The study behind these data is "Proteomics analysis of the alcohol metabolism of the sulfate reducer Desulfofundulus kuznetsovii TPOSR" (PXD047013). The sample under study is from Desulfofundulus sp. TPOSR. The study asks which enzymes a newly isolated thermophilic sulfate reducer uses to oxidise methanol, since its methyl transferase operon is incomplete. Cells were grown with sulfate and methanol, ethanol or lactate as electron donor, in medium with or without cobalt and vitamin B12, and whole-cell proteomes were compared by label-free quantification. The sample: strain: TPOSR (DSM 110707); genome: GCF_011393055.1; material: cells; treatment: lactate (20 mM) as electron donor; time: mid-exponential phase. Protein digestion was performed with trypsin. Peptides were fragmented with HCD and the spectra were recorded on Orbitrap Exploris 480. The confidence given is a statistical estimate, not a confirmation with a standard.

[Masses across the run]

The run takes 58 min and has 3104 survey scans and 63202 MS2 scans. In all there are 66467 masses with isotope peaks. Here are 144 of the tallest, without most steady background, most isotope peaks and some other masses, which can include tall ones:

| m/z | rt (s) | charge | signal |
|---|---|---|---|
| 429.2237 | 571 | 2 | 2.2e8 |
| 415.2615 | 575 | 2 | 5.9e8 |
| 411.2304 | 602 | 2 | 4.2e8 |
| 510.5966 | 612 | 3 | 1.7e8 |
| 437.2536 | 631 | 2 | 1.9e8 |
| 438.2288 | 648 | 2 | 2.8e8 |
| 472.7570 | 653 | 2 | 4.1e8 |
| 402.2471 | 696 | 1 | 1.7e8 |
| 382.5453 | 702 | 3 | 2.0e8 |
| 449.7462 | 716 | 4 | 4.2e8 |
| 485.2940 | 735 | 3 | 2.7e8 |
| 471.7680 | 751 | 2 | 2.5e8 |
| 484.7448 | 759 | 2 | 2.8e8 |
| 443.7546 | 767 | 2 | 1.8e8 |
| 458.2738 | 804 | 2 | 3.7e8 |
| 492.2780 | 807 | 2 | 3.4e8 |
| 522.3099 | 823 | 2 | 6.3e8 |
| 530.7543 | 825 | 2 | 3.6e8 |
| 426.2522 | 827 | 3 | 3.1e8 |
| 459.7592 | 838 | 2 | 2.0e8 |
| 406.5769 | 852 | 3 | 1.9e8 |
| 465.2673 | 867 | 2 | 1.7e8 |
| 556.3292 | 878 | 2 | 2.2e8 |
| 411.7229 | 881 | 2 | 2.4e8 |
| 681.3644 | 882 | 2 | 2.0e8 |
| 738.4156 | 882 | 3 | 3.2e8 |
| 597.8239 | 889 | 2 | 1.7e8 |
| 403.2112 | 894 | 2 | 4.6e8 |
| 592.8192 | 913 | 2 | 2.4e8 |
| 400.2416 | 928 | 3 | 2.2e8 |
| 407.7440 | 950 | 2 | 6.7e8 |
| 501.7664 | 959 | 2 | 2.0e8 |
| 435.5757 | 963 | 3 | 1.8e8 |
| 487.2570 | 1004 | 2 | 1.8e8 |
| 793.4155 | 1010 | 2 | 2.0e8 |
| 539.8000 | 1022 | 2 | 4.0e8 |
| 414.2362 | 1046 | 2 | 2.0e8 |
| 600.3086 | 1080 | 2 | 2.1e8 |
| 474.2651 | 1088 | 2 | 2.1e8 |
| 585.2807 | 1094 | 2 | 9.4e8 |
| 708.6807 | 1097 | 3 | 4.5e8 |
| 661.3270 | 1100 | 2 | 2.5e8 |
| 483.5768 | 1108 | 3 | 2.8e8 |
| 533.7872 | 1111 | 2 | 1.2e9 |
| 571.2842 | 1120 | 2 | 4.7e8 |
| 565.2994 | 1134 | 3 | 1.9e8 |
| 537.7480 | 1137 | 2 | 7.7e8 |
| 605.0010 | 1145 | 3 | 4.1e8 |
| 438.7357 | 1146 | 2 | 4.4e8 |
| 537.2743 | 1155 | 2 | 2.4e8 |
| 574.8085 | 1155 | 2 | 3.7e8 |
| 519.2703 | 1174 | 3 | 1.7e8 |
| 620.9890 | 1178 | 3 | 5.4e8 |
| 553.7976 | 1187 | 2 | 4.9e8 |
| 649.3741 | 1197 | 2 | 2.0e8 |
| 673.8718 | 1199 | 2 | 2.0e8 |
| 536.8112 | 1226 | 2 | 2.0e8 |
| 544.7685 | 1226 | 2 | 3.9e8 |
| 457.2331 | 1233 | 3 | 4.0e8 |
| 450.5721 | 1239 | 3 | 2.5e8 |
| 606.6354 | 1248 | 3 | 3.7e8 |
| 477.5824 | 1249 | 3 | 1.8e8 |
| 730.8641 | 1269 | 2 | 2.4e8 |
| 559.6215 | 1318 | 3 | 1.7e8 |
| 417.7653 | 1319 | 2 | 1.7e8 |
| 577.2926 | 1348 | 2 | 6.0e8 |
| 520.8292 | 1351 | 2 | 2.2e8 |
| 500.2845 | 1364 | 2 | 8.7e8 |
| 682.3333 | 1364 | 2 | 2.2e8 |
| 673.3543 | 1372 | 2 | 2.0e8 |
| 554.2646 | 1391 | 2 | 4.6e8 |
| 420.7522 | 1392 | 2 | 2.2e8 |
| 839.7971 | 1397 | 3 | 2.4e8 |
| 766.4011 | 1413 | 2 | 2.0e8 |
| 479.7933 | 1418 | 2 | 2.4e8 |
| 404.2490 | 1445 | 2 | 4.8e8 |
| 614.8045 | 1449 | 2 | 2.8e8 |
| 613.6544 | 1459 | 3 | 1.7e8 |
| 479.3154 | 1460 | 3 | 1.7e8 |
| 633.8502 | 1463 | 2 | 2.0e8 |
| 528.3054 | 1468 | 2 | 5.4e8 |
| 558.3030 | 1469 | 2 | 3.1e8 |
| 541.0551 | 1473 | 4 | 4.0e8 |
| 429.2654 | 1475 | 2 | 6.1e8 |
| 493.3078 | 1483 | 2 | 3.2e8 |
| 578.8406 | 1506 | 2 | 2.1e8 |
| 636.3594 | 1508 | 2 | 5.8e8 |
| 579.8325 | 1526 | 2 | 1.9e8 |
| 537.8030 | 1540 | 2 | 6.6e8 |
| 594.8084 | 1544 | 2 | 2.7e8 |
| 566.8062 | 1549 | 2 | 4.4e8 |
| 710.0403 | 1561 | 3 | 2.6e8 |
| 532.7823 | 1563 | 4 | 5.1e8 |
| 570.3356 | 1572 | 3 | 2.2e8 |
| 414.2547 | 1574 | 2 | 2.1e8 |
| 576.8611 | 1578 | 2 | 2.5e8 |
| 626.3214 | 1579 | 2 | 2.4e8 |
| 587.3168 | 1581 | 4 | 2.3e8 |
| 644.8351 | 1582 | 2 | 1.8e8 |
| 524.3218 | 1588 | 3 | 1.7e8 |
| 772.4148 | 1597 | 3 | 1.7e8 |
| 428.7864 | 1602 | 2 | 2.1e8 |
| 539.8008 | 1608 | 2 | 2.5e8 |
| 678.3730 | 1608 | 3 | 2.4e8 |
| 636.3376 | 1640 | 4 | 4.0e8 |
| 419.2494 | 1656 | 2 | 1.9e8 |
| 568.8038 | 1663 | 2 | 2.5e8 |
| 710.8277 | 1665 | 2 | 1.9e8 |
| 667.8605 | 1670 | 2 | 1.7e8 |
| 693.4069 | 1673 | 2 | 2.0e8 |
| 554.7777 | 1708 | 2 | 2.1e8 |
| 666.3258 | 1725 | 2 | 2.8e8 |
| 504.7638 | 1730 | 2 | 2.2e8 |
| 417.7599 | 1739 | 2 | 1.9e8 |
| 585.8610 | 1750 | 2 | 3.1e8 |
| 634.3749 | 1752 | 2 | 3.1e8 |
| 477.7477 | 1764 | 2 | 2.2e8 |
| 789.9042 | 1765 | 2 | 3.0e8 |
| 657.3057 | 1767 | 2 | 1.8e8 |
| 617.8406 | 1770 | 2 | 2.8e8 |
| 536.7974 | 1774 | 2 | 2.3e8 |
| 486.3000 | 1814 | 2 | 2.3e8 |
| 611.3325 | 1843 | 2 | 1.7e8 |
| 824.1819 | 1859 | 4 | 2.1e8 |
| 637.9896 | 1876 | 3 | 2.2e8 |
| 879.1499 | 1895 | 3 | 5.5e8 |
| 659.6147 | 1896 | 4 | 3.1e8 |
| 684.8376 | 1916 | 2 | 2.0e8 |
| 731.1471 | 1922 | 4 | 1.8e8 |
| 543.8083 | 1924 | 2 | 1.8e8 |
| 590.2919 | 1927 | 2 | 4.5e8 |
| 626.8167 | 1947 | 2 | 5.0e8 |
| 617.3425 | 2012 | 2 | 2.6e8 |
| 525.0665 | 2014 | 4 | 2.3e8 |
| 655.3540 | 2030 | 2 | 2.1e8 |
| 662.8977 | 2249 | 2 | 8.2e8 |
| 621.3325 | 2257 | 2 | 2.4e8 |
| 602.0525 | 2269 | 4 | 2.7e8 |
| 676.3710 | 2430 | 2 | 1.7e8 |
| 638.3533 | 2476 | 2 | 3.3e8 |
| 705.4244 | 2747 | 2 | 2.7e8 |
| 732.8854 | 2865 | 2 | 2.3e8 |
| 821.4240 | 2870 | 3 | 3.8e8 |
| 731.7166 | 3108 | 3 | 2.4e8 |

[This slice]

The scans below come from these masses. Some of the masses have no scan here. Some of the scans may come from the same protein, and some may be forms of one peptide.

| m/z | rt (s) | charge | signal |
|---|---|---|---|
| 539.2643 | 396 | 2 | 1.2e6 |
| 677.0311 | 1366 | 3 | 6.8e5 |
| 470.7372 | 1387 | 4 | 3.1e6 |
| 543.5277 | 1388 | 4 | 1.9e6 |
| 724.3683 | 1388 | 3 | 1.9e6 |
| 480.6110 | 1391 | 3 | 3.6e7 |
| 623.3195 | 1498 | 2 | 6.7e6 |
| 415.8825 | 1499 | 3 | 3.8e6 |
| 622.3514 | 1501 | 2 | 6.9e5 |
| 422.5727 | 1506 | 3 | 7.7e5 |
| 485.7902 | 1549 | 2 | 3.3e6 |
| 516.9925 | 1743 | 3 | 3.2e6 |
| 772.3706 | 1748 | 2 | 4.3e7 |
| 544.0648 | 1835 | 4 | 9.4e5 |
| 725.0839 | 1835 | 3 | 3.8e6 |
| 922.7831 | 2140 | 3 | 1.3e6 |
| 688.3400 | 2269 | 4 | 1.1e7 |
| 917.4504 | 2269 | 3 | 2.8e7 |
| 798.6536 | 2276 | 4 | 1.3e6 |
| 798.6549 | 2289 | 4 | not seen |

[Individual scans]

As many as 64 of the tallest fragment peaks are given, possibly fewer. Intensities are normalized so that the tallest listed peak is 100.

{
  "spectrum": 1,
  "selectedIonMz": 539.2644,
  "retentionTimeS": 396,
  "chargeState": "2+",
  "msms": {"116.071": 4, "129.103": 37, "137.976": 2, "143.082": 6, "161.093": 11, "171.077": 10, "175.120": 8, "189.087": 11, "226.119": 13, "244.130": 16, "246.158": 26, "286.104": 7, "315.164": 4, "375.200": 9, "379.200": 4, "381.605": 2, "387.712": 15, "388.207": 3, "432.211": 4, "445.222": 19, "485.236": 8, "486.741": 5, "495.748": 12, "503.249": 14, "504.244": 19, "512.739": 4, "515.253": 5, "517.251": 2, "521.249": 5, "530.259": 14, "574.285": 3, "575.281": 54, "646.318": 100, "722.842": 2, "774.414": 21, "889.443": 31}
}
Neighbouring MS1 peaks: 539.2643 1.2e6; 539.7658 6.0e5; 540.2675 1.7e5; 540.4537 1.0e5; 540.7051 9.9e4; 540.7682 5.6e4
Suggested sequence: STDKAAEEAR - firm, 99%
Source protein: Uncharacterized protein (SAMN02745219_02005, A0A1M6HG52, Desulfofundulus thermosubterraneus)
Peak assignments: 143.08 is int(AA) | 161.09 is a2+ | 171.08 is b2-H2O+ | 175.12 is y1+ | 189.09 is b2+ | 244.13 is int(DK) | 246.16 is y2+ | 286.10 is b3-H2O+ | 375.20 is y3+ | 379.20 is y7-NH3++ | 387.71 is y7++ | 432.21 is b4+ | 445.22 is y8++ | 485.24 is b5-H2O+ | 486.74 is y9-H2O++ | 495.75 is y9++ | 503.25 is b5+ | 504.24 is y4+ | 530.26 is parent-H2O++ | 574.29 is b6+ | 575.28 is y5+ | 646.32 is y6+ | 774.41 is y7+ | 889.44 is y8+

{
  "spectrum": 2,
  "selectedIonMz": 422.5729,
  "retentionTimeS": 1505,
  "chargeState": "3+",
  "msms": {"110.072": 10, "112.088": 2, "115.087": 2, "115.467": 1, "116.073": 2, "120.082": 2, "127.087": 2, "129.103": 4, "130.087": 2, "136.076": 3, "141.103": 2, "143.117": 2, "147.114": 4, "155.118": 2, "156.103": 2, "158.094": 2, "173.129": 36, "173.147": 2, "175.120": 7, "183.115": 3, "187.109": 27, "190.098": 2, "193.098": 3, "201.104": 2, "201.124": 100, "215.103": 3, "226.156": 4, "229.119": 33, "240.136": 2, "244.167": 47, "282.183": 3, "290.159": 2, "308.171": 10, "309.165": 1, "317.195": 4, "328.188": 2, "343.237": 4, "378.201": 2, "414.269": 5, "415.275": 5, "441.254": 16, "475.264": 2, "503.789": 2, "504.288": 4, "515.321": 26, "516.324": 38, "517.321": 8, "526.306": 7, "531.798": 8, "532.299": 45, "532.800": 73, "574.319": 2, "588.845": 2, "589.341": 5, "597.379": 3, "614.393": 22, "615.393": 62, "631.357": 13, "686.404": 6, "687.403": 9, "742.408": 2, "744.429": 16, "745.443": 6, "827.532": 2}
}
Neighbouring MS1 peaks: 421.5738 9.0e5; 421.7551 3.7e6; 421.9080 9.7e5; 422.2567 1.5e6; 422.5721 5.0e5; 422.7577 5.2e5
Suggested sequence: DVGLHINSLAAR - good, 90%
Source protein: L-glutamate gamma-semialdehyde dehydrogenase (SAMN02745219_00105, A0A1M6AD27, Desulfofundulus thermosubterraneus)
Peak assignments: 110.07 is H immonium | 112.09 is R-NH3 immonium | 158.09 is y1-NH3+ | 175.12 is y1+ | 187.11 is a2+ | 215.10 is b2+ | 317.20 is y3+ | 441.25 is y8++ | 475.26 is b9++ | 517.32 is y5+ | 526.31 is y10++ | 631.36 is y6+ | 744.43 is y7+

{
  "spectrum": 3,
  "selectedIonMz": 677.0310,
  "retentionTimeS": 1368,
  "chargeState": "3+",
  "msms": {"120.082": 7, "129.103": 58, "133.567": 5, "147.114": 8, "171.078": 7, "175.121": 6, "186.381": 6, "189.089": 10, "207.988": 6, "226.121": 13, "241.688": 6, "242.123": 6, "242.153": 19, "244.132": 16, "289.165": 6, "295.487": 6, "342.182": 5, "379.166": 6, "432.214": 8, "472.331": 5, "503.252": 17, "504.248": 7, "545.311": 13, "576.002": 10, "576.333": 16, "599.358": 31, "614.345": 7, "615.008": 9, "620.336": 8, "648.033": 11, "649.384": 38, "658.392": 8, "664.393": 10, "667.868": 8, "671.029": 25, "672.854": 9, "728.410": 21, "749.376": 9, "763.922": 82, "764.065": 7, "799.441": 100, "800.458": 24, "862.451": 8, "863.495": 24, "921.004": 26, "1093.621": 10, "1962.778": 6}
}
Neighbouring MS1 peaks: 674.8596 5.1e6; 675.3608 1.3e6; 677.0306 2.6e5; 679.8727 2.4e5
Compared with scan 1, the neutral mass is about 951.56 Da heavier. Shared peaks include that scan's b2+, b4+, b5+ and y1+. Moved by the same mass, divided by the ion's charge: that scan's y7++ to 863.50 (y15++ here), y8++ to 921.00 (y16++ here).
Suggested sequence: STDKAAEEAREQQLALLR - good, 90%
Source protein: Uncharacterized protein (SAMN02745219_02005, A0A1M6HG52, Desulfofundulus thermosubterraneus)
Peak assignments: 171.08 is b2-H2O+ | 175.12 is y1+ | 189.09 is b2+ | 242.15 is int(QL) | 244.13 is int(DK) | 432.21 is b4+ | 472.33 is y4+ | 503.25 is b5+ | 576.00 is y15+++ | 576.33 is y15+++ isotope | 599.36 is y10++ | 614.35 is y16+++ | 671.03 is parent-H2O+++ | 728.41 is y12++ | 763.92 is y13++ | 799.44 is y14++ | 862.45 is b16-H2O++ | 863.50 is y15++ | 921.00 is y16++

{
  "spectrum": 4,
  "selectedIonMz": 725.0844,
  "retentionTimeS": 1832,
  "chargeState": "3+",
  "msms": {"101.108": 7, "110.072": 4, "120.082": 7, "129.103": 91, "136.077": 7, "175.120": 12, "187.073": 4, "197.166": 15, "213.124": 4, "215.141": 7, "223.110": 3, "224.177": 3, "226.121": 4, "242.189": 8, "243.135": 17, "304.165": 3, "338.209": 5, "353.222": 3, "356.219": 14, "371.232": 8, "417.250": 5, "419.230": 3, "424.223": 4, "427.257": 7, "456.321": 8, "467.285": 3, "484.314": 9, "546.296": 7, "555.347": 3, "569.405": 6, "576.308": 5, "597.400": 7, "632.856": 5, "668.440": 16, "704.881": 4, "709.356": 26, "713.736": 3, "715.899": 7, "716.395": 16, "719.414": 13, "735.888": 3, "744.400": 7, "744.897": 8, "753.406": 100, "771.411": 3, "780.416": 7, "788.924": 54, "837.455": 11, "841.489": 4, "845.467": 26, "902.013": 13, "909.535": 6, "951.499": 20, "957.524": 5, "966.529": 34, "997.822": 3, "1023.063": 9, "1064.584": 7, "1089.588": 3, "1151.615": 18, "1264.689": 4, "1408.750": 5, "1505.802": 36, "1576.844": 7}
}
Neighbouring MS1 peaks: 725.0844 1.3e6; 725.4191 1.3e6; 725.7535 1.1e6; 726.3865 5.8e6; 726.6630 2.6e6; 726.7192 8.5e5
Suggested sequence: KIEIIAPGSLSLNKYEIER - firm, 99%
Source protein: Uncharacterized protein (SAMN02745219_02005, A0A1M6HG52, Desulfofundulus thermosubterraneus)
Peak assignments: 101.11 is a1+ | 136.08 is Y immonium | 175.12 is y1+ | 215.14 is int(IE-CO) | 224.18 is b2-H2O+ | 226.12 is int(APG) | 242.19 is b2+ | 243.14 is int(IE) | 304.17 is y2+ | 338.21 is int(IEI-H2O) | 353.22 is b3-H2O+ | 356.22 is int(IEI) | 371.23 is b3+ | 417.25 is y3+ | 419.23 is y6++ | 427.26 is int(EIIA) | 456.32 is a4+ | 467.29 is b4-NH3+ | 484.31 is b4+ | 546.30 is y4+ | 569.41 is a5+ | 576.31 is y9++ | 597.40 is b5+ | 632.86 is y10++ | 668.44 is b6+ | 704.88 is y12++ | 709.36 is y5+ | 719.41 is parent-NH3+++ | 744.40 is y13-H2O++ | 744.90 is y13-NH3++ | 753.41 is y13++ | 780.42 is y14-NH3++ | 788.92 is y14++ | 837.46 is y6+ | 845.47 is y15++ | 902.01 is y16++ | 909.54 is b9+ | 951.50 is y7+ | 957.52 is y17-H2O++ | 966.53 is y17++ | 1023.06 is y18++ | 1064.58 is y8+ | 1151.62 is y9+ | 1264.69 is y10+ | 1408.75 is y12+ | 1505.80 is y13+ | 1576.84 is y14+

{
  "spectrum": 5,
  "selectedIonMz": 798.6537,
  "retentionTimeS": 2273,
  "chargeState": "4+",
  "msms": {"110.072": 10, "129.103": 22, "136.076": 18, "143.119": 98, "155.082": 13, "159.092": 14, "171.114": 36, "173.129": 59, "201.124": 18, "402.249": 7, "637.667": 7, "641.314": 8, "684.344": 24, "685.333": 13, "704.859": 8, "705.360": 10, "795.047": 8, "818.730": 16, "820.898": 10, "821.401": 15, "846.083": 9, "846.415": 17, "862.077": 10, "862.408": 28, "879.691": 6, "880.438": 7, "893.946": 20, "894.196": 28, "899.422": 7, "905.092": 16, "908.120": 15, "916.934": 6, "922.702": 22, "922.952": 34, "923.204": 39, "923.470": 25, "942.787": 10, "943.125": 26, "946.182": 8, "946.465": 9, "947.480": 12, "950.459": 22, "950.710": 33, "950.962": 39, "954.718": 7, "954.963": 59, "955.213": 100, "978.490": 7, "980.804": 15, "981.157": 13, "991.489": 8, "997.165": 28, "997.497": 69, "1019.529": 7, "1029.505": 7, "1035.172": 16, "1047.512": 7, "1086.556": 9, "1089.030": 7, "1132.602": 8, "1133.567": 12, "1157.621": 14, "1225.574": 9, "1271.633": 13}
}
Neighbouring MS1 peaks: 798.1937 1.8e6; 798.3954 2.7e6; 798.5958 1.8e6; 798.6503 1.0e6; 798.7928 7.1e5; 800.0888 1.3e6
Suggested sequence: ELAKHVMEDLDPDFYQKINAGDFIVAGR - tentative, 60%
Source protein: 3-isopropylmalate dehydratase small subunit (leuD, A0A1M6IT39, Desulfofundulus thermosubterraneus), if the peptide is right
Peak assignments: 110.07 is H immonium | 136.08 is Y immonium | 402.25 is y4+ | 637.67 is y17+++ | 641.31 is b11++ | 795.05 is y21+++ | 820.90 is b14++ | 821.40 is b14++ isotope | 947.48 is y17-NH3++ | 1019.53 is y10+ | 1132.60 is y11+

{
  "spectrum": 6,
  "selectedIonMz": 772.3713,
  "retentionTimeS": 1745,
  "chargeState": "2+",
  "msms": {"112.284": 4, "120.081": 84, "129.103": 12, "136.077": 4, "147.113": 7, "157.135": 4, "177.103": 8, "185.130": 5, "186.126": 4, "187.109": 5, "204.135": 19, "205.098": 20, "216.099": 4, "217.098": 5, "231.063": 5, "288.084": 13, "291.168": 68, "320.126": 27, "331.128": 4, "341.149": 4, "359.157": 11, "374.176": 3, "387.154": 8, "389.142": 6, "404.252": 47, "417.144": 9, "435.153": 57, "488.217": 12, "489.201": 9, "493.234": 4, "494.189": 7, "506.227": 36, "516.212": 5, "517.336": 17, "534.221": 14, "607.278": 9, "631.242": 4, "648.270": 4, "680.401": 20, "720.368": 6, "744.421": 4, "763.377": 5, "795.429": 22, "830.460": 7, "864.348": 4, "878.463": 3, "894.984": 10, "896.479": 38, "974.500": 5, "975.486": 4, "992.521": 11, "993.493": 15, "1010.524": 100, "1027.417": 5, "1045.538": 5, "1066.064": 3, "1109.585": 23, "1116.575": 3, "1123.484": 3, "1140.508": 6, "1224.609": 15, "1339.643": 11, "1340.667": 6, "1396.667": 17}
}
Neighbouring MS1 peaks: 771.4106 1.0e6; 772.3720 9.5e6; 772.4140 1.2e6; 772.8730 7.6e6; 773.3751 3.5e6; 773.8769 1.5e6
Suggested sequence: FGDDVNTDYIISGK - firm, 99%
Source protein: 3-isopropylmalate dehydratase small subunit (leuD, A0A1M6IT39, Desulfofundulus thermosubterraneus)
Peak assignments: 120.08 is F immonium | 129.10 is y1-H2O+ | 136.08 is Y immonium | 147.11 is y1+ | 177.10 is a2+ | 186.13 is y2-H2O+ | 187.11 is y2-NH3+ | 204.14 is y2+ | 205.10 is b2+ | 216.10 is int(NT) | 231.06 is int(DD) | 288.08 is int(GDD) | 291.17 is y3+ | 320.13 is b3+ | 331.13 is int(NTD) | 387.15 is int(GDDV) | 404.25 is y4+ | 417.14 is b4-H2O+ | 435.15 is b4+ | 493.23 is int(TDYI) | 494.19 is int(NTDY) | 506.23 is a5+ | 516.21 is b5-H2O+ | 517.34 is y5+ | 534.22 is b5+ | 631.24 is b6-NH3+ | 648.27 is b6+ | 680.40 is y6+ | 795.43 is y7+ | 864.35 is b8+ | 878.46 is y8-H2O+ | 896.48 is y8+ | 993.49 is y9-NH3+ | 1010.52 is y9+ | 1109.59 is y10+ | 1224.61 is y11+ | 1339.64 is y12+ | 1396.67 is y13+

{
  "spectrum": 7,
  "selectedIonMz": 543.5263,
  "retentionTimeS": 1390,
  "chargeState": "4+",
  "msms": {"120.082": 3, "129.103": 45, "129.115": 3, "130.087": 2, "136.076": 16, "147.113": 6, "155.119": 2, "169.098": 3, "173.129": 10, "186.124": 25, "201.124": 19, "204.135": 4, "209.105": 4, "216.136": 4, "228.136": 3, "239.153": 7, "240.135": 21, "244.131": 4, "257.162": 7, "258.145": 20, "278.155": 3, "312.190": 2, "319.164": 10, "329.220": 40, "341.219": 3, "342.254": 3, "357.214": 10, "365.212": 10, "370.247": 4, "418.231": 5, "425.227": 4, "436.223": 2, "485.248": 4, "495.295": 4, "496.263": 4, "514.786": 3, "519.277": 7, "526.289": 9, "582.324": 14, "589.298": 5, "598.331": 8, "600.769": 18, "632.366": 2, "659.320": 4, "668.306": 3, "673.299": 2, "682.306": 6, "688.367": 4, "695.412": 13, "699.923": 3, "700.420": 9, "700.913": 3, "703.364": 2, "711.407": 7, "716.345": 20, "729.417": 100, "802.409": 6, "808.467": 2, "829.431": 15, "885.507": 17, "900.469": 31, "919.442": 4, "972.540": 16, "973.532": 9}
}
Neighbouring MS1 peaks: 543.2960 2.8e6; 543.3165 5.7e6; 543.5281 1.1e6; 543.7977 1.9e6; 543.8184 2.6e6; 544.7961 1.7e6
Suggested sequence: AHKFGDDVNTDYIISGKYK - good, 90%
Source protein: 3-isopropylmalate dehydratase small subunit (leuD, A0A1M6IT39, Desulfofundulus thermosubterraneus)
Peak assignments: 120.08 is F immonium | 129.10 is y1-H2O+ | 130.09 is y1-NH3+ | 136.08 is Y immonium | 147.11 is y1+ | 209.11 is b2+ | 495.30 is y4+ | 582.32 is y5+ | 600.77 is b11++ | 673.30 is b12-H2O++ | 682.31 is b12++ | 695.41 is y6+

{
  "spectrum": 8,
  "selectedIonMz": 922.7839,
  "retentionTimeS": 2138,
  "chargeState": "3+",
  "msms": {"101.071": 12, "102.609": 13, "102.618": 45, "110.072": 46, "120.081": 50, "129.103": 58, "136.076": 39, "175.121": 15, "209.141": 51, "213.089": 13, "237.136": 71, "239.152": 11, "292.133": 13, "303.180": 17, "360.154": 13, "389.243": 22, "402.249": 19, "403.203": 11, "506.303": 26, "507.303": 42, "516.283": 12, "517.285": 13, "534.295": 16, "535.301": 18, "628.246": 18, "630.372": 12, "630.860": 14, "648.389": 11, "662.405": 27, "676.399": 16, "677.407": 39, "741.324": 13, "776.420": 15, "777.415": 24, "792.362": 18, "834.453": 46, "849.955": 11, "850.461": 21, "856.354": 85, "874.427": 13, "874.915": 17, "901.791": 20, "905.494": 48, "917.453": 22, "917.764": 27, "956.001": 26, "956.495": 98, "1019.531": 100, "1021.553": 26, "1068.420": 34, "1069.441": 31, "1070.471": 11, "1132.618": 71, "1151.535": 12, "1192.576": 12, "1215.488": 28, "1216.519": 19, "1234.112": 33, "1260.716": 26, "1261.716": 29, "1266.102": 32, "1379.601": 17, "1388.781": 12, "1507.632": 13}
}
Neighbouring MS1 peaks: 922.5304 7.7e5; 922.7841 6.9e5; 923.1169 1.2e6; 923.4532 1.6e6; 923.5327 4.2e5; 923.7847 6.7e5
Suggested sequence: HVM(+15.99)EDLDPDFYQKINAGDFIVAGR - firm, 99%
Source protein: 3-isopropylmalate dehydratase small subunit (leuD, A0A1M6IT39, Desulfofundulus thermosubterraneus)
Peak assignments: 101.07 is Q immonium | 110.07 is H immonium | 120.08 is F immonium | 136.08 is Y immonium | 175.12 is y1+ | 209.14 is a2+ | 213.09 is int(DP) | 237.14 is b2+ | 292.13 is int(YQ) | 303.18 is y3+ | 402.25 is y4+ | 628.25 is b5+ | 630.86 is y12++ | 662.41 is y6+ | 741.32 is b6+ | 776.42 is y14++ | 777.42 is y7+ | 792.36 is b7-CH4SO+ | 834.45 is y8+ | 849.96 is y15++ | 850.46 is y15++ isotope | 856.35 is b7+ | 905.49 is y9+ | 956.00 is y17++ | 1019.53 is y10+ | 1068.42 is b9+ | 1132.62 is y11+ | 1215.49 is b10+ | 1260.72 is y12+ | 1261.72 is y12+ isotope | 1388.78 is y13+

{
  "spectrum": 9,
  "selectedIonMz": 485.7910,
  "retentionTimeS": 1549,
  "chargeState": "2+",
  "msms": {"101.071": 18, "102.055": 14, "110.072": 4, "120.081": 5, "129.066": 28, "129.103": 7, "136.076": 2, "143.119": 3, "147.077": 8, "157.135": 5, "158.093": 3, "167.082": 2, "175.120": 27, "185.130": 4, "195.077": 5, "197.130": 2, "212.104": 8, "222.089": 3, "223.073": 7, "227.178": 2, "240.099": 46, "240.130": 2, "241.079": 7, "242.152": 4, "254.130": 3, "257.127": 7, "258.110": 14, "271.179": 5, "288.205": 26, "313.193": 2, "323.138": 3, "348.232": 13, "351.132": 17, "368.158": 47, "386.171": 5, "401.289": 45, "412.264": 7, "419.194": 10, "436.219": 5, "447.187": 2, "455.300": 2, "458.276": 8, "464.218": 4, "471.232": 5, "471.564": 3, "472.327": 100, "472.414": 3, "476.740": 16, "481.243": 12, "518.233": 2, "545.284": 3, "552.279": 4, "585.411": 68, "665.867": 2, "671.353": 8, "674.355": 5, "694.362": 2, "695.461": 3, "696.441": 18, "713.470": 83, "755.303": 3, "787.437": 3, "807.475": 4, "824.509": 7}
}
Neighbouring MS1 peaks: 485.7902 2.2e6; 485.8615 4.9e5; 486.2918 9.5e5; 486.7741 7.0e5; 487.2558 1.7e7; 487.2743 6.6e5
Suggested sequence: EQQLALLR - firm, 99%
Source protein: Uncharacterized protein (SAMN02745219_02005, A0A1M6HG52, Desulfofundulus thermosubterraneus)
Peak assignments: 101.07 is Q immonium | 102.06 is a1+ | 157.14 is int(LA-CO) | 158.09 is y1-NH3+ | 175.12 is y1+ | 185.13 is int(LA) | 227.18 is int(LL) | 240.10 is b2-H2O+ | 242.15 is int(QL) | 257.13 is int(QQ) | 258.11 is b2+ | 271.18 is y2-NH3+ | 288.21 is y2+ | 368.16 is b3-H2O+ | 386.17 is b3+ | 401.29 is y3+ | 455.30 is y4-NH3+ | 472.33 is y4+ | 481.24 is b4-H2O+ | 552.28 is b5-H2O+ | 585.41 is y5+ | 696.44 is y6-NH3+ | 713.47 is y6+ | 824.51 is y7-NH3+

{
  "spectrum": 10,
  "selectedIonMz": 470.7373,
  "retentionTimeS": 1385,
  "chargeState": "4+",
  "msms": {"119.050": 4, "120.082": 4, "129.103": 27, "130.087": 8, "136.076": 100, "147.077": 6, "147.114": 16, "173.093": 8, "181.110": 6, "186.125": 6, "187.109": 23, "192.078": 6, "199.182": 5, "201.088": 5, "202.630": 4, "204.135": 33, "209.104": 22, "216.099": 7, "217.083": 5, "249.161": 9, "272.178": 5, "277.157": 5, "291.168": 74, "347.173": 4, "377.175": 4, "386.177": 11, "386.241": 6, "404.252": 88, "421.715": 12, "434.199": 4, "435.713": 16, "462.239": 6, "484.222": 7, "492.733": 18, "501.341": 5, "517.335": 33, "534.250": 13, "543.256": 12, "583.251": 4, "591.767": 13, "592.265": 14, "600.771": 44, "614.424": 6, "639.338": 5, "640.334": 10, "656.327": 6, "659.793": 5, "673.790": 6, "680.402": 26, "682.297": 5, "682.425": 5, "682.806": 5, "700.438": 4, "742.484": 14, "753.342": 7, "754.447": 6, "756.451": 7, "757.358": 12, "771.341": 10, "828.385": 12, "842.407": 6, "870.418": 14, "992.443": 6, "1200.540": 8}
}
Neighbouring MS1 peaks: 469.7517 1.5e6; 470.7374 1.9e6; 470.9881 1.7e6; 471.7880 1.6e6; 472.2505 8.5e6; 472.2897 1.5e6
Compared with scan 7, the neutral mass is about 291.16 Da lighter. Shared peaks include scan 7's b2+, b11++, b12++ and y1+. Shifted by that mass: scan 7's y4+ to 204.14 (y2+ here), y5+ to 291.17 (y3+ here), y6+ to 404.25 (y4+ here).
Suggested sequence: AHKFGDDVNTDYIISGK - firm, 99%
Source protein: 3-isopropylmalate dehydratase small subunit (leuD, A0A1M6IT39, Desulfofundulus thermosubterraneus)
Peak assignments: 120.08 is F immonium | 129.10 is y1-H2O+ | 130.09 is y1-NH3+ | 136.08 is Y immonium | 147.11 is y1+ | 181.11 is a2+ | 186.13 is y2-H2O+ | 187.11 is y2-NH3+ | 202.63 is y4++ | 204.14 is y2+ | 209.10 is b2+ | 216.10 is int(NT) | 217.08 is int(TD) | 249.16 is int(YI-CO) | 277.16 is int(YI) | 291.17 is y3+ | 377.18 is b7-H2O++ | 386.18 is b7++ | 386.24 is y4-H2O+ | 404.25 is y4+ | 435.71 is b8++ | 484.22 is b9-NH3++ | 492.73 is b9++ | 517.34 is y5+ | 534.25 is b10-H2O++ | 543.26 is b10++ | 591.77 is b11-H2O++ | 592.27 is b11-NH3++ | 600.77 is b11++ | 656.33 is b6+ | 673.79 is b12-NH3++ | 680.40 is y6+ | 682.30 is b12++ | 753.34 is b7-H2O+ | 771.34 is b7+ | 870.42 is b8+ | 1200.54 is b11+

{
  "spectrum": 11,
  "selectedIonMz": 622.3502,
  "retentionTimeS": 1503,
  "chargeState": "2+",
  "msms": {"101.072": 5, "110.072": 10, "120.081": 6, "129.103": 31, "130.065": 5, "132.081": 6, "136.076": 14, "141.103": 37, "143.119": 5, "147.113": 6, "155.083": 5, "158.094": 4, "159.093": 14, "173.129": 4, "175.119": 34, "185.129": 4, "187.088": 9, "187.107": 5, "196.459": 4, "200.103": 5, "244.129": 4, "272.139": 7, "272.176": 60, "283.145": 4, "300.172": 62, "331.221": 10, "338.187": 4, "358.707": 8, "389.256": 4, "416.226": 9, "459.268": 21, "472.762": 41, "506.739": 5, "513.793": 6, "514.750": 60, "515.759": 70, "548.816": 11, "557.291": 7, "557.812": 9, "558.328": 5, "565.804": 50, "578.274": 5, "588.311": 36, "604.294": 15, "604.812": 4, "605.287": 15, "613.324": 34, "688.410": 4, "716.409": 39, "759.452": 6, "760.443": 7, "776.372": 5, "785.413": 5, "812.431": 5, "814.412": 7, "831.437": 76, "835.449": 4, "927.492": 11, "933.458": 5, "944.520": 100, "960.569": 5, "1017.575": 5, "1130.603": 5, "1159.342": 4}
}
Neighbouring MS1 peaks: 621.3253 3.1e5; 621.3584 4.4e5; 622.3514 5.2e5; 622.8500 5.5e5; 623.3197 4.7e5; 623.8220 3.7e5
Suggested sequence: LWLDKEGNLR - good, 90%
Source protein: Flagellar Assembly Protein A N-terminal region domain-containing protein (SAMN02745219_03300, A0A1M6M1M7, Desulfofundulus thermosubterraneus)
Peak assignments: 158.09 is y1-NH3+ | 159.09 is W immonium | 175.12 is y1+ | 244.13 is int(DK) | 272.18 is a2+ | 300.17 is b2+ | 358.71 is y6++ | 416.23 is y7++ | 459.27 is y4+ | 472.76 is y8++ | 557.29 is y9-NH3++ | 565.80 is y9++ | 588.31 is y5+ | 716.41 is y6+ | 785.41 is b6+ | 814.41 is y7-NH3+ | 831.44 is y7+ | 927.49 is y8-NH3+ | 944.52 is y8+ | 1130.60 is y9+

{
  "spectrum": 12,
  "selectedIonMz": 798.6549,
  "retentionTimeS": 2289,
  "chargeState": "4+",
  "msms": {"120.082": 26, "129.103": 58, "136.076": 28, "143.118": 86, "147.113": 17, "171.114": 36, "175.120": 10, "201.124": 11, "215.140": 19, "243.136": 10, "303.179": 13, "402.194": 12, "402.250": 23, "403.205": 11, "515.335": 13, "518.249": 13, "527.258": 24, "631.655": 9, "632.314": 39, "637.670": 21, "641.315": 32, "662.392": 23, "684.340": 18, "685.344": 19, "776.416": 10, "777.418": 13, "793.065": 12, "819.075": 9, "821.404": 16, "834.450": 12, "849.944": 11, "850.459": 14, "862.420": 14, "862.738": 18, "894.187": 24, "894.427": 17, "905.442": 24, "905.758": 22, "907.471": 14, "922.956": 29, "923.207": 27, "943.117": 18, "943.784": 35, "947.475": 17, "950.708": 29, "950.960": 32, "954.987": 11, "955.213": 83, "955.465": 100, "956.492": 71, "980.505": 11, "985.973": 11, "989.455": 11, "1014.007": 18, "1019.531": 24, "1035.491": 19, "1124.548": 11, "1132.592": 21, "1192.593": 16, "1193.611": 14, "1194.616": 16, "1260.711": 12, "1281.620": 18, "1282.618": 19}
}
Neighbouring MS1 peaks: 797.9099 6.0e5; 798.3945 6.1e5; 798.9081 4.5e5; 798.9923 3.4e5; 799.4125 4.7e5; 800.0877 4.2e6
Relative to scan 8, the neutral mass is about 425.26 Da heavier. The peaks in common include scan 8's y4+, y6+, y7+, y8+, y10+, y12+, y14++ and y15++. Moved by the same mass: scan 8's b7+ to 1281.62 (b11+ here).
Suggested sequence: ELAKHVMEDLDPDFYQKINAGDFIVAGR - firm, 99%
Source protein: 3-isopropylmalate dehydratase small subunit (leuD, A0A1M6IT39, Desulfofundulus thermosubterraneus)
Peak assignments: 120.08 is F immonium | 136.08 is Y immonium | 175.12 is y1+ | 215.14 is a2+ | 243.14 is b2+ | 303.18 is y3+ | 402.25 is y4+ | 515.34 is y5+ | 518.25 is b9-H2O++ | 527.26 is b9++ | 632.31 is b11-H2O++ | 637.67 is y17+++ | 641.32 is b11++ | 662.39 is y6+ | 776.42 is y14++ | 777.42 is y7+ | 834.45 is y8+ | 849.94 is y15++ | 907.47 is y16++ | 947.48 is y17-NH3++ | 1019.53 is y10+ | 1035.49 is b9-H2O+ | 1132.59 is y11+ | 1260.71 is y12+ | 1281.62 is b11+ | 1282.62 is b11+ isotope

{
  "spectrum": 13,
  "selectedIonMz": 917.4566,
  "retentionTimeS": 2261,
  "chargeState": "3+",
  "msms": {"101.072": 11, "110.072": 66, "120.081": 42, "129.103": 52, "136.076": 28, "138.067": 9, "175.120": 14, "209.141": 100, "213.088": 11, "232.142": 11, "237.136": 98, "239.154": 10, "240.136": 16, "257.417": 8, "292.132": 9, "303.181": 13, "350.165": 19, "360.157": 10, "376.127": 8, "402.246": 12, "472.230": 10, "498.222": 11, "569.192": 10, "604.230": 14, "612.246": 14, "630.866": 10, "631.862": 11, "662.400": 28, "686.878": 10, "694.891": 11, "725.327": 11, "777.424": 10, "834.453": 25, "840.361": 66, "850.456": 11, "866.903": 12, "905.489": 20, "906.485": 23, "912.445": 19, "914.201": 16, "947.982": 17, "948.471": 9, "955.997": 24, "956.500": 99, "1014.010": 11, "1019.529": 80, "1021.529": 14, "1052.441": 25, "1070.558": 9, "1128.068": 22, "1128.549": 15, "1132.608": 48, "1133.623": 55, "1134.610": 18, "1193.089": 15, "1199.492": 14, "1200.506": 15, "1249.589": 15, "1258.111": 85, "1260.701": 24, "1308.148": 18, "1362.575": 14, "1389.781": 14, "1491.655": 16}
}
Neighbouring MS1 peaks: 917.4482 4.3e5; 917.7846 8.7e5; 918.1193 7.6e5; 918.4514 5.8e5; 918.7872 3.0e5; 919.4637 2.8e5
Relative to scan 8, this peptide measures about 15.98 Da lighter. Recurring here: scan 8's y7+, y8+, y9+, y10+, y11+, y12+, y12++ and y17++. Moved by the same mass: that scan's b6+ to 725.33, b7+ to 840.36, b9+ to 1052.44, b10+ to 1199.49.
Suggested sequence: HVMEDLDPDFYQKINAGDFIVAGR - good, 90%
Source protein: 3-isopropylmalate dehydratase small subunit (leuD, A0A1M6IT39, Desulfofundulus thermosubterraneus)
Peak assignments: 101.07 is Q immonium | 110.07 is H immonium | 120.08 is F immonium | 136.08 is Y immonium | 175.12 is y1+ | 209.14 is a2+ | 213.09 is int(DP) | 232.14 is y2+ | 237.14 is b2+ | 292.13 is int(YQ) | 303.18 is y3+ | 350.17 is b3-H2O+ | 360.16 is int(PDF) | 402.25 is y4+ | 612.25 is b5+ | 630.87 is y12++ | 662.40 is y6+ | 694.89 is y13++ | 725.33 is b6+ | 777.42 is y7+ | 834.45 is y8+ | 840.36 is b7+ | 905.49 is y9+ | 906.49 is y9+ isotope | 956.00 is y17++ | 1019.53 is y10+ | 1052.44 is b9+ | 1132.61 is y11+ | 1199.49 is b10+ | 1260.70 is y12+ | 1362.58 is b11+

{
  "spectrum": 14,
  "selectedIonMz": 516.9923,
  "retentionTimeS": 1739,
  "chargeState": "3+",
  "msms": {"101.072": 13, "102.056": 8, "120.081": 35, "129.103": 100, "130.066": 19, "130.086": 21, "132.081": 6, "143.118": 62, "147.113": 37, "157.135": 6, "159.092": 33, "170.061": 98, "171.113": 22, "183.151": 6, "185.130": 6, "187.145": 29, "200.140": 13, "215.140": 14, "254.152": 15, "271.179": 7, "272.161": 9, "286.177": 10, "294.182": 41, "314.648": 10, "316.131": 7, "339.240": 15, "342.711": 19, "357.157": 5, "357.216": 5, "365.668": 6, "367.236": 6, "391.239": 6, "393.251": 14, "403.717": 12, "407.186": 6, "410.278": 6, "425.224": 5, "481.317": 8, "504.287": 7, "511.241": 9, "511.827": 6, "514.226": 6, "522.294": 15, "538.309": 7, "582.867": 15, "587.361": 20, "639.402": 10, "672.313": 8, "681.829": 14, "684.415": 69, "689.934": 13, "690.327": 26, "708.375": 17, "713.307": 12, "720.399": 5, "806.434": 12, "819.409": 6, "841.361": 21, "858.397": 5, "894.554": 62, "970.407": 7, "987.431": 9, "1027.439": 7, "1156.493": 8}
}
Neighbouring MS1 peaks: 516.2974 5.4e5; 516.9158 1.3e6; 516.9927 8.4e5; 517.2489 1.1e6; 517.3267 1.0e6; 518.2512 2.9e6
Suggested sequence: GLTIAAKPLPPVMIK - firm, 99%
Source protein: 3-isopropylmalate dehydratase small subunit (leuD, A0A1M6IT39, Desulfofundulus thermosubterraneus)
Peak assignments: 129.10 is y1-H2O+ | 130.09 is y1-NH3+ | 143.12 is a2+ | 147.11 is y1+ | 171.11 is b2+ | 254.15 is b3-H2O+ | 271.18 is int(AAK) | 272.16 is b3+ | 286.18 is int(TIA) | 294.18 is y5++ | 339.24 is int(KPL) | 342.71 is y6++ | 357.22 is int(TIAA) | 367.24 is b4-H2O+ | 391.24 is y3+ | 410.28 is int(AKPL) | 425.22 is int(PPVM) | 511.83 is y9++ | 538.31 is int(PPVMI) | 582.87 is y11++ | 587.36 is y5+ | 639.40 is y12++ | 684.42 is y6+ | 689.93 is y13++ | 894.55 is y8+

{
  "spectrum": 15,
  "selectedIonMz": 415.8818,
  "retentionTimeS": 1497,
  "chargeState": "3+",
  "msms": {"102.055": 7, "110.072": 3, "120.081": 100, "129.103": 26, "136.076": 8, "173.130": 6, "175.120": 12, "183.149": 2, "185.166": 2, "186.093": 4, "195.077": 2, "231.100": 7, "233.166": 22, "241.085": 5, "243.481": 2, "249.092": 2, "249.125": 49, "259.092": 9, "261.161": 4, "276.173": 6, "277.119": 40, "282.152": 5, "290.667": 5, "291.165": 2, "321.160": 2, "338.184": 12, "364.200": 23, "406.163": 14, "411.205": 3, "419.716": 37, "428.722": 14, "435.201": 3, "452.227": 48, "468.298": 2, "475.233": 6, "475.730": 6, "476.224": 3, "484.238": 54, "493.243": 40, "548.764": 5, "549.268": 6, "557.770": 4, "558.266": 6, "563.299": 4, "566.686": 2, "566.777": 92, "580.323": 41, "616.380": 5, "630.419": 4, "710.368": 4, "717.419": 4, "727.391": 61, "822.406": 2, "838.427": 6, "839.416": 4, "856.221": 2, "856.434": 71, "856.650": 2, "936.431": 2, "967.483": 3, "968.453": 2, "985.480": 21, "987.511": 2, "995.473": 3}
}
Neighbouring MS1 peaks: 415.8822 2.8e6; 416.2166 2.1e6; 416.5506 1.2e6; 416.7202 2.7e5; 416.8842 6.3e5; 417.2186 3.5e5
Suggested sequence: IFEEFKNYR - firm, 99%
Source protein: Uncharacterized protein (SAMN02745219_02005, A0A1M6HG52, Desulfofundulus thermosubterraneus)
Peak assignments: 102.06 is E immonium | 120.08 is F immonium | 136.08 is Y immonium | 175.12 is y1+ | 231.10 is int(EE-CO) | 233.17 is a2+ | 241.09 is int(EE-H2O) | 249.13 is int(FE-CO) | 259.09 is int(EE) | 261.16 is b2+ | 276.17 is int(FK) | 277.12 is int(FE) | 282.15 is y4-NH3++ | 290.67 is y4++ | 321.16 is y2-NH3+ | 338.18 is y2+ | 364.20 is y5++ | 406.16 is int(FEE) | 419.72 is y6-H2O++ | 428.72 is y6++ | 435.20 is y3-NH3+ | 452.23 is y3+ | 484.24 is y7-H2O++ | 493.24 is y7++ | 557.77 is y8-H2O++ | 558.27 is y8-NH3++ | 563.30 is y4-NH3+ | 566.78 is y8++ | 580.32 is y4+ | 710.37 is y5-NH3+ | 727.39 is y5+ | 838.43 is y6-H2O+ | 839.42 is y6-NH3+ | 856.43 is y6+ | 968.45 is y7-NH3+ | 985.48 is y7+

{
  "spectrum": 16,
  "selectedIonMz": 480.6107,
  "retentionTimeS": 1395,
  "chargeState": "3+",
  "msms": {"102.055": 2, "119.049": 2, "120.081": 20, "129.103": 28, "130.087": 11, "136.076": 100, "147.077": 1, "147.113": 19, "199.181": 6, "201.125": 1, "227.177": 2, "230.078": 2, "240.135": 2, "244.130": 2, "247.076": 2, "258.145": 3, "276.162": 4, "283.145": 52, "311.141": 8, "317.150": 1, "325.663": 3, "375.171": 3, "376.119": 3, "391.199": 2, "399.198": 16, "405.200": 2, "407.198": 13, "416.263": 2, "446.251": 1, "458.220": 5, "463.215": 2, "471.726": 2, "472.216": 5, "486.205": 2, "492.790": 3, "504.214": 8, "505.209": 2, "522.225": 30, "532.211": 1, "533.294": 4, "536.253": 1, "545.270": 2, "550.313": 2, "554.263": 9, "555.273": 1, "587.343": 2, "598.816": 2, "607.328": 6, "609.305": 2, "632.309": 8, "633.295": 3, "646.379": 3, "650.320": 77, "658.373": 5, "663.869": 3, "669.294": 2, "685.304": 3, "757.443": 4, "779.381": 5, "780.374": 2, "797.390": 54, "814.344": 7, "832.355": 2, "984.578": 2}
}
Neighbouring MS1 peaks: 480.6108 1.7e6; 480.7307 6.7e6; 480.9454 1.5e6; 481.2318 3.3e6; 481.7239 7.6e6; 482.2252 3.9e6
Suggested sequence: ILNDGGLVAHFRK - good, 90%
Source protein: 3-isopropylmalate dehydratase small subunit (leuD, A0A1M6IT39, Desulfofundulus thermosubterraneus)
Peak assignments: 120.08 is F immonium | 129.10 is y1-H2O+ | 130.09 is y1-NH3+ | 147.11 is y1+ | 199.18 is a2+ | 227.18 is b2+ | 492.79 is y9++ | 550.31 is y10++ | 587.34 is y4+ | 598.82 is y11-NH3++ | 607.33 is y11++ | 658.37 is y5+ | 663.87 is y12++ | 757.44 is y6+ | 984.58 is y9+

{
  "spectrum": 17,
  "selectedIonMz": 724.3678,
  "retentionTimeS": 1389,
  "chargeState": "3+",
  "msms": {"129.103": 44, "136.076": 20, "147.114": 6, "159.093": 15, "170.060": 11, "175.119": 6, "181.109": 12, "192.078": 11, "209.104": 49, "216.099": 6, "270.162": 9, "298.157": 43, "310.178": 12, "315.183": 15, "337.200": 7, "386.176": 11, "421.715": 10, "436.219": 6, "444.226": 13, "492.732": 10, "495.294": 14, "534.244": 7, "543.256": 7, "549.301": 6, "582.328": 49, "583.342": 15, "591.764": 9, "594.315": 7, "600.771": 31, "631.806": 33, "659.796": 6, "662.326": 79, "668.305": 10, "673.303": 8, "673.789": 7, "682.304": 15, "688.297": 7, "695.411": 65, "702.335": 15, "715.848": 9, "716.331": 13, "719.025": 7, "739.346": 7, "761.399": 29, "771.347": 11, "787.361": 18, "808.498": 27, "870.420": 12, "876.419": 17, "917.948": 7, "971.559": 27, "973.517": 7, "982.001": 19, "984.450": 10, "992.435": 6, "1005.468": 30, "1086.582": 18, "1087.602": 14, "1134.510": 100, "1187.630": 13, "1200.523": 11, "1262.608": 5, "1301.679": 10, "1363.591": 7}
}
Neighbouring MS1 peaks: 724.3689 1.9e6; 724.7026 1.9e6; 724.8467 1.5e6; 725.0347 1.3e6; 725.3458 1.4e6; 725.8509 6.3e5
Same neutral mass as scan 7, at another charge and at about the same time. The peaks in common include that scan's b2+, b11++, b12++, y1+, y4+, y5+ and y6+.
Suggested sequence: AHKFGDDVNTDYIISGKYK - firm, 99%
Source protein: 3-isopropylmalate dehydratase small subunit (leuD, A0A1M6IT39, Desulfofundulus thermosubterraneus)
Peak assignments: 129.10 is y1-H2O+ | 136.08 is Y immonium | 147.11 is y1+ | 181.11 is a2+ | 209.10 is b2+ | 216.10 is int(NT) | 310.18 is y2+ | 337.20 is b3+ | 386.18 is b7++ | 436.22 is int(SGKY) | 492.73 is b9++ | 495.29 is y4+ | 534.24 is b10-H2O++ | 543.26 is b10++ | 582.33 is y5+ | 591.76 is b11-H2O++ | 594.32 is y10++ | 600.77 is b11++ | 673.30 is b12-H2O++ | 673.79 is b12-NH3++ | 682.30 is b12++ | 695.41 is y6+ | 771.35 is b7+ | 808.50 is y7+ | 870.42 is b8+ | 917.95 is y16++ | 971.56 is y8+ | 982.00 is y17++ | 984.45 is b9+ | 1086.58 is y9+ | 1187.63 is y10+ | 1200.52 is b11+ | 1301.68 is y11+ | 1363.59 is b12+

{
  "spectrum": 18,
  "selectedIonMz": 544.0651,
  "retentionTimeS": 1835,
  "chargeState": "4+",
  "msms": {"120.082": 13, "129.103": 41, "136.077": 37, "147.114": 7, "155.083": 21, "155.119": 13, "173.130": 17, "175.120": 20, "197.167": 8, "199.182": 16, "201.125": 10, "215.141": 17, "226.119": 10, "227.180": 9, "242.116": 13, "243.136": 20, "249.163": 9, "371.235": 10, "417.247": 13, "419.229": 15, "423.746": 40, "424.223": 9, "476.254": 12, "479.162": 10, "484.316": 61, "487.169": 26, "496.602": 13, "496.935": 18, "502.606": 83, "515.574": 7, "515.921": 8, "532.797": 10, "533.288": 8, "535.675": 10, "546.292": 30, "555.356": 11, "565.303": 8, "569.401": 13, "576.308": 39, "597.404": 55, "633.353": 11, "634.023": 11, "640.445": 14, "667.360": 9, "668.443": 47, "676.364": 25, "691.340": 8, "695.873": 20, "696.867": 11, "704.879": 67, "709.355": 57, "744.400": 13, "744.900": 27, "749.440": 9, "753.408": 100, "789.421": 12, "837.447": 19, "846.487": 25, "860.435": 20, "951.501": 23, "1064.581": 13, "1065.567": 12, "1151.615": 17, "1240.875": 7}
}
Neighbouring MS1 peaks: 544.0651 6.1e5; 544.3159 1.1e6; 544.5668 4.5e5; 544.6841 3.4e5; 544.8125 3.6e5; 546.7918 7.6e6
The same neutral mass as scan 4, in a different charge state and at about the same time. Shared peaks include that scan's y6+, y6++, y7+, y8+, y9+, y9++, y12++ and y13++.
Suggested sequence: KIEIIAPGSLSLNKYEIER - firm, 99%
Source protein: Uncharacterized protein (SAMN02745219_02005, A0A1M6HG52, Desulfofundulus thermosubterraneus)
Peak assignments: 136.08 is Y immonium | 155.08 is int(PG) | 173.13 is int(SL-CO) | 175.12 is y1+ | 201.13 is int(SL) | 215.14 is int(IE-CO) | 226.12 is int(APG) | 242.12 is int(PGS) | 243.14 is int(IE) | 371.24 is b3+ | 417.25 is y3+ | 419.23 is y6++ | 476.25 is y7++ | 484.32 is b4+ | 502.61 is y13+++ | 532.80 is y8++ | 546.29 is y4+ | 576.31 is y9++ | 597.40 is b5+ | 640.45 is a6+ | 667.36 is y11-H2O++ | 668.44 is b6+ | 676.36 is y11++ | 691.34 is y5-H2O+ | 695.87 is y12-H2O++ | 704.88 is y12++ | 709.36 is y5+ | 744.40 is y13-H2O++ | 744.90 is y13-NH3++ | 753.41 is y13++ | 837.45 is y6+ | 951.50 is y7+ | 1064.58 is y8+ | 1151.62 is y9+

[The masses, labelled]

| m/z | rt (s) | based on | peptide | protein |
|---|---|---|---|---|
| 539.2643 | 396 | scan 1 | STDKAAEEAR | Uncharacterized protein (A0A1M6HG52) |
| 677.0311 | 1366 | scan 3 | STDKAAEEAREQQLALLR | Uncharacterized protein (A0A1M6HG52) |
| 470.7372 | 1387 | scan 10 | AHKFGDDVNTDYIISGK | leuD |
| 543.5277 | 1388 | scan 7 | AHKFGDDVNTDYIISGKYK | leuD |
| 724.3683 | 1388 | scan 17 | AHKFGDDVNTDYIISGKYK | leuD |
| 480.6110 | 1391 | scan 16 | ILNDGGLVAHFRK | leuD |
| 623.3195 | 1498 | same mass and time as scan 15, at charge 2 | IFEEFKNYR | Uncharacterized protein (A0A1M6HG52) |
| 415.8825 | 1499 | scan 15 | IFEEFKNYR | Uncharacterized protein (A0A1M6HG52) |
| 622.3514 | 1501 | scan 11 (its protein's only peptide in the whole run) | LWLDKEGNLR | Flagellar Assembly Protein A N-terminal region domain-containing protein (A0A1M6M1M7) (rests on one peptide) |
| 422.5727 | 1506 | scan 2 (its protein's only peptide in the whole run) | DVGLHINSLAAR | L-glutamate gamma-semialdehyde dehydrogenase (A0A1M6AD27) (rests on one peptide) |
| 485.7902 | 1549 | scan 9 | EQQLALLR | Uncharacterized protein (A0A1M6HG52) |
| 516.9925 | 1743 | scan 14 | GLTIAAKPLPPVMIK | leuD |
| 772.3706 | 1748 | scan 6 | FGDDVNTDYIISGK | leuD |
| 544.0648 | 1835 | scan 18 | KIEIIAPGSLSLNKYEIER | Uncharacterized protein (A0A1M6HG52) |
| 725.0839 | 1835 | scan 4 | KIEIIAPGSLSLNKYEIER | Uncharacterized protein (A0A1M6HG52) |
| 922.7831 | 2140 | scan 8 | HVM(+15.99)EDLDPDFYQKINAGDFIVAGR | leuD |
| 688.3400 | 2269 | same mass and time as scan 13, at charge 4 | HVMEDLDPDFYQKINAGDFIVAGR | leuD |
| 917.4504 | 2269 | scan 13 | HVMEDLDPDFYQKINAGDFIVAGR | leuD |
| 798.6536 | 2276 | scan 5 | ELAKHVMEDLDPDFYQKINAGDFIVAGR (uncertain) | leuD, if the peptide is right |
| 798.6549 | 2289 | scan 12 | ELAKHVMEDLDPDFYQKINAGDFIVAGR | leuD |

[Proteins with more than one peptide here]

- Scans 1, 3, 4, 9, 15 and 18: 5 peptides of Uncharacterized protein (SAMN02745219_02005, A0A1M6HG52, Desulfofundulus thermosubterraneus). These scans cover residues 31-48, 106-124 and 129-137 of its 147 residues.
- Scans 6, 7, 8, 10, 12, 13, 14, 16 and 17: 7 peptides of 3-isopropylmalate dehydratase small subunit (leuD, A0A1M6IT39, Desulfofundulus thermosubterraneus). These scans cover residues 7-25, 33-60 and 132-159 of its 166 residues. Scan 5 may belong here too.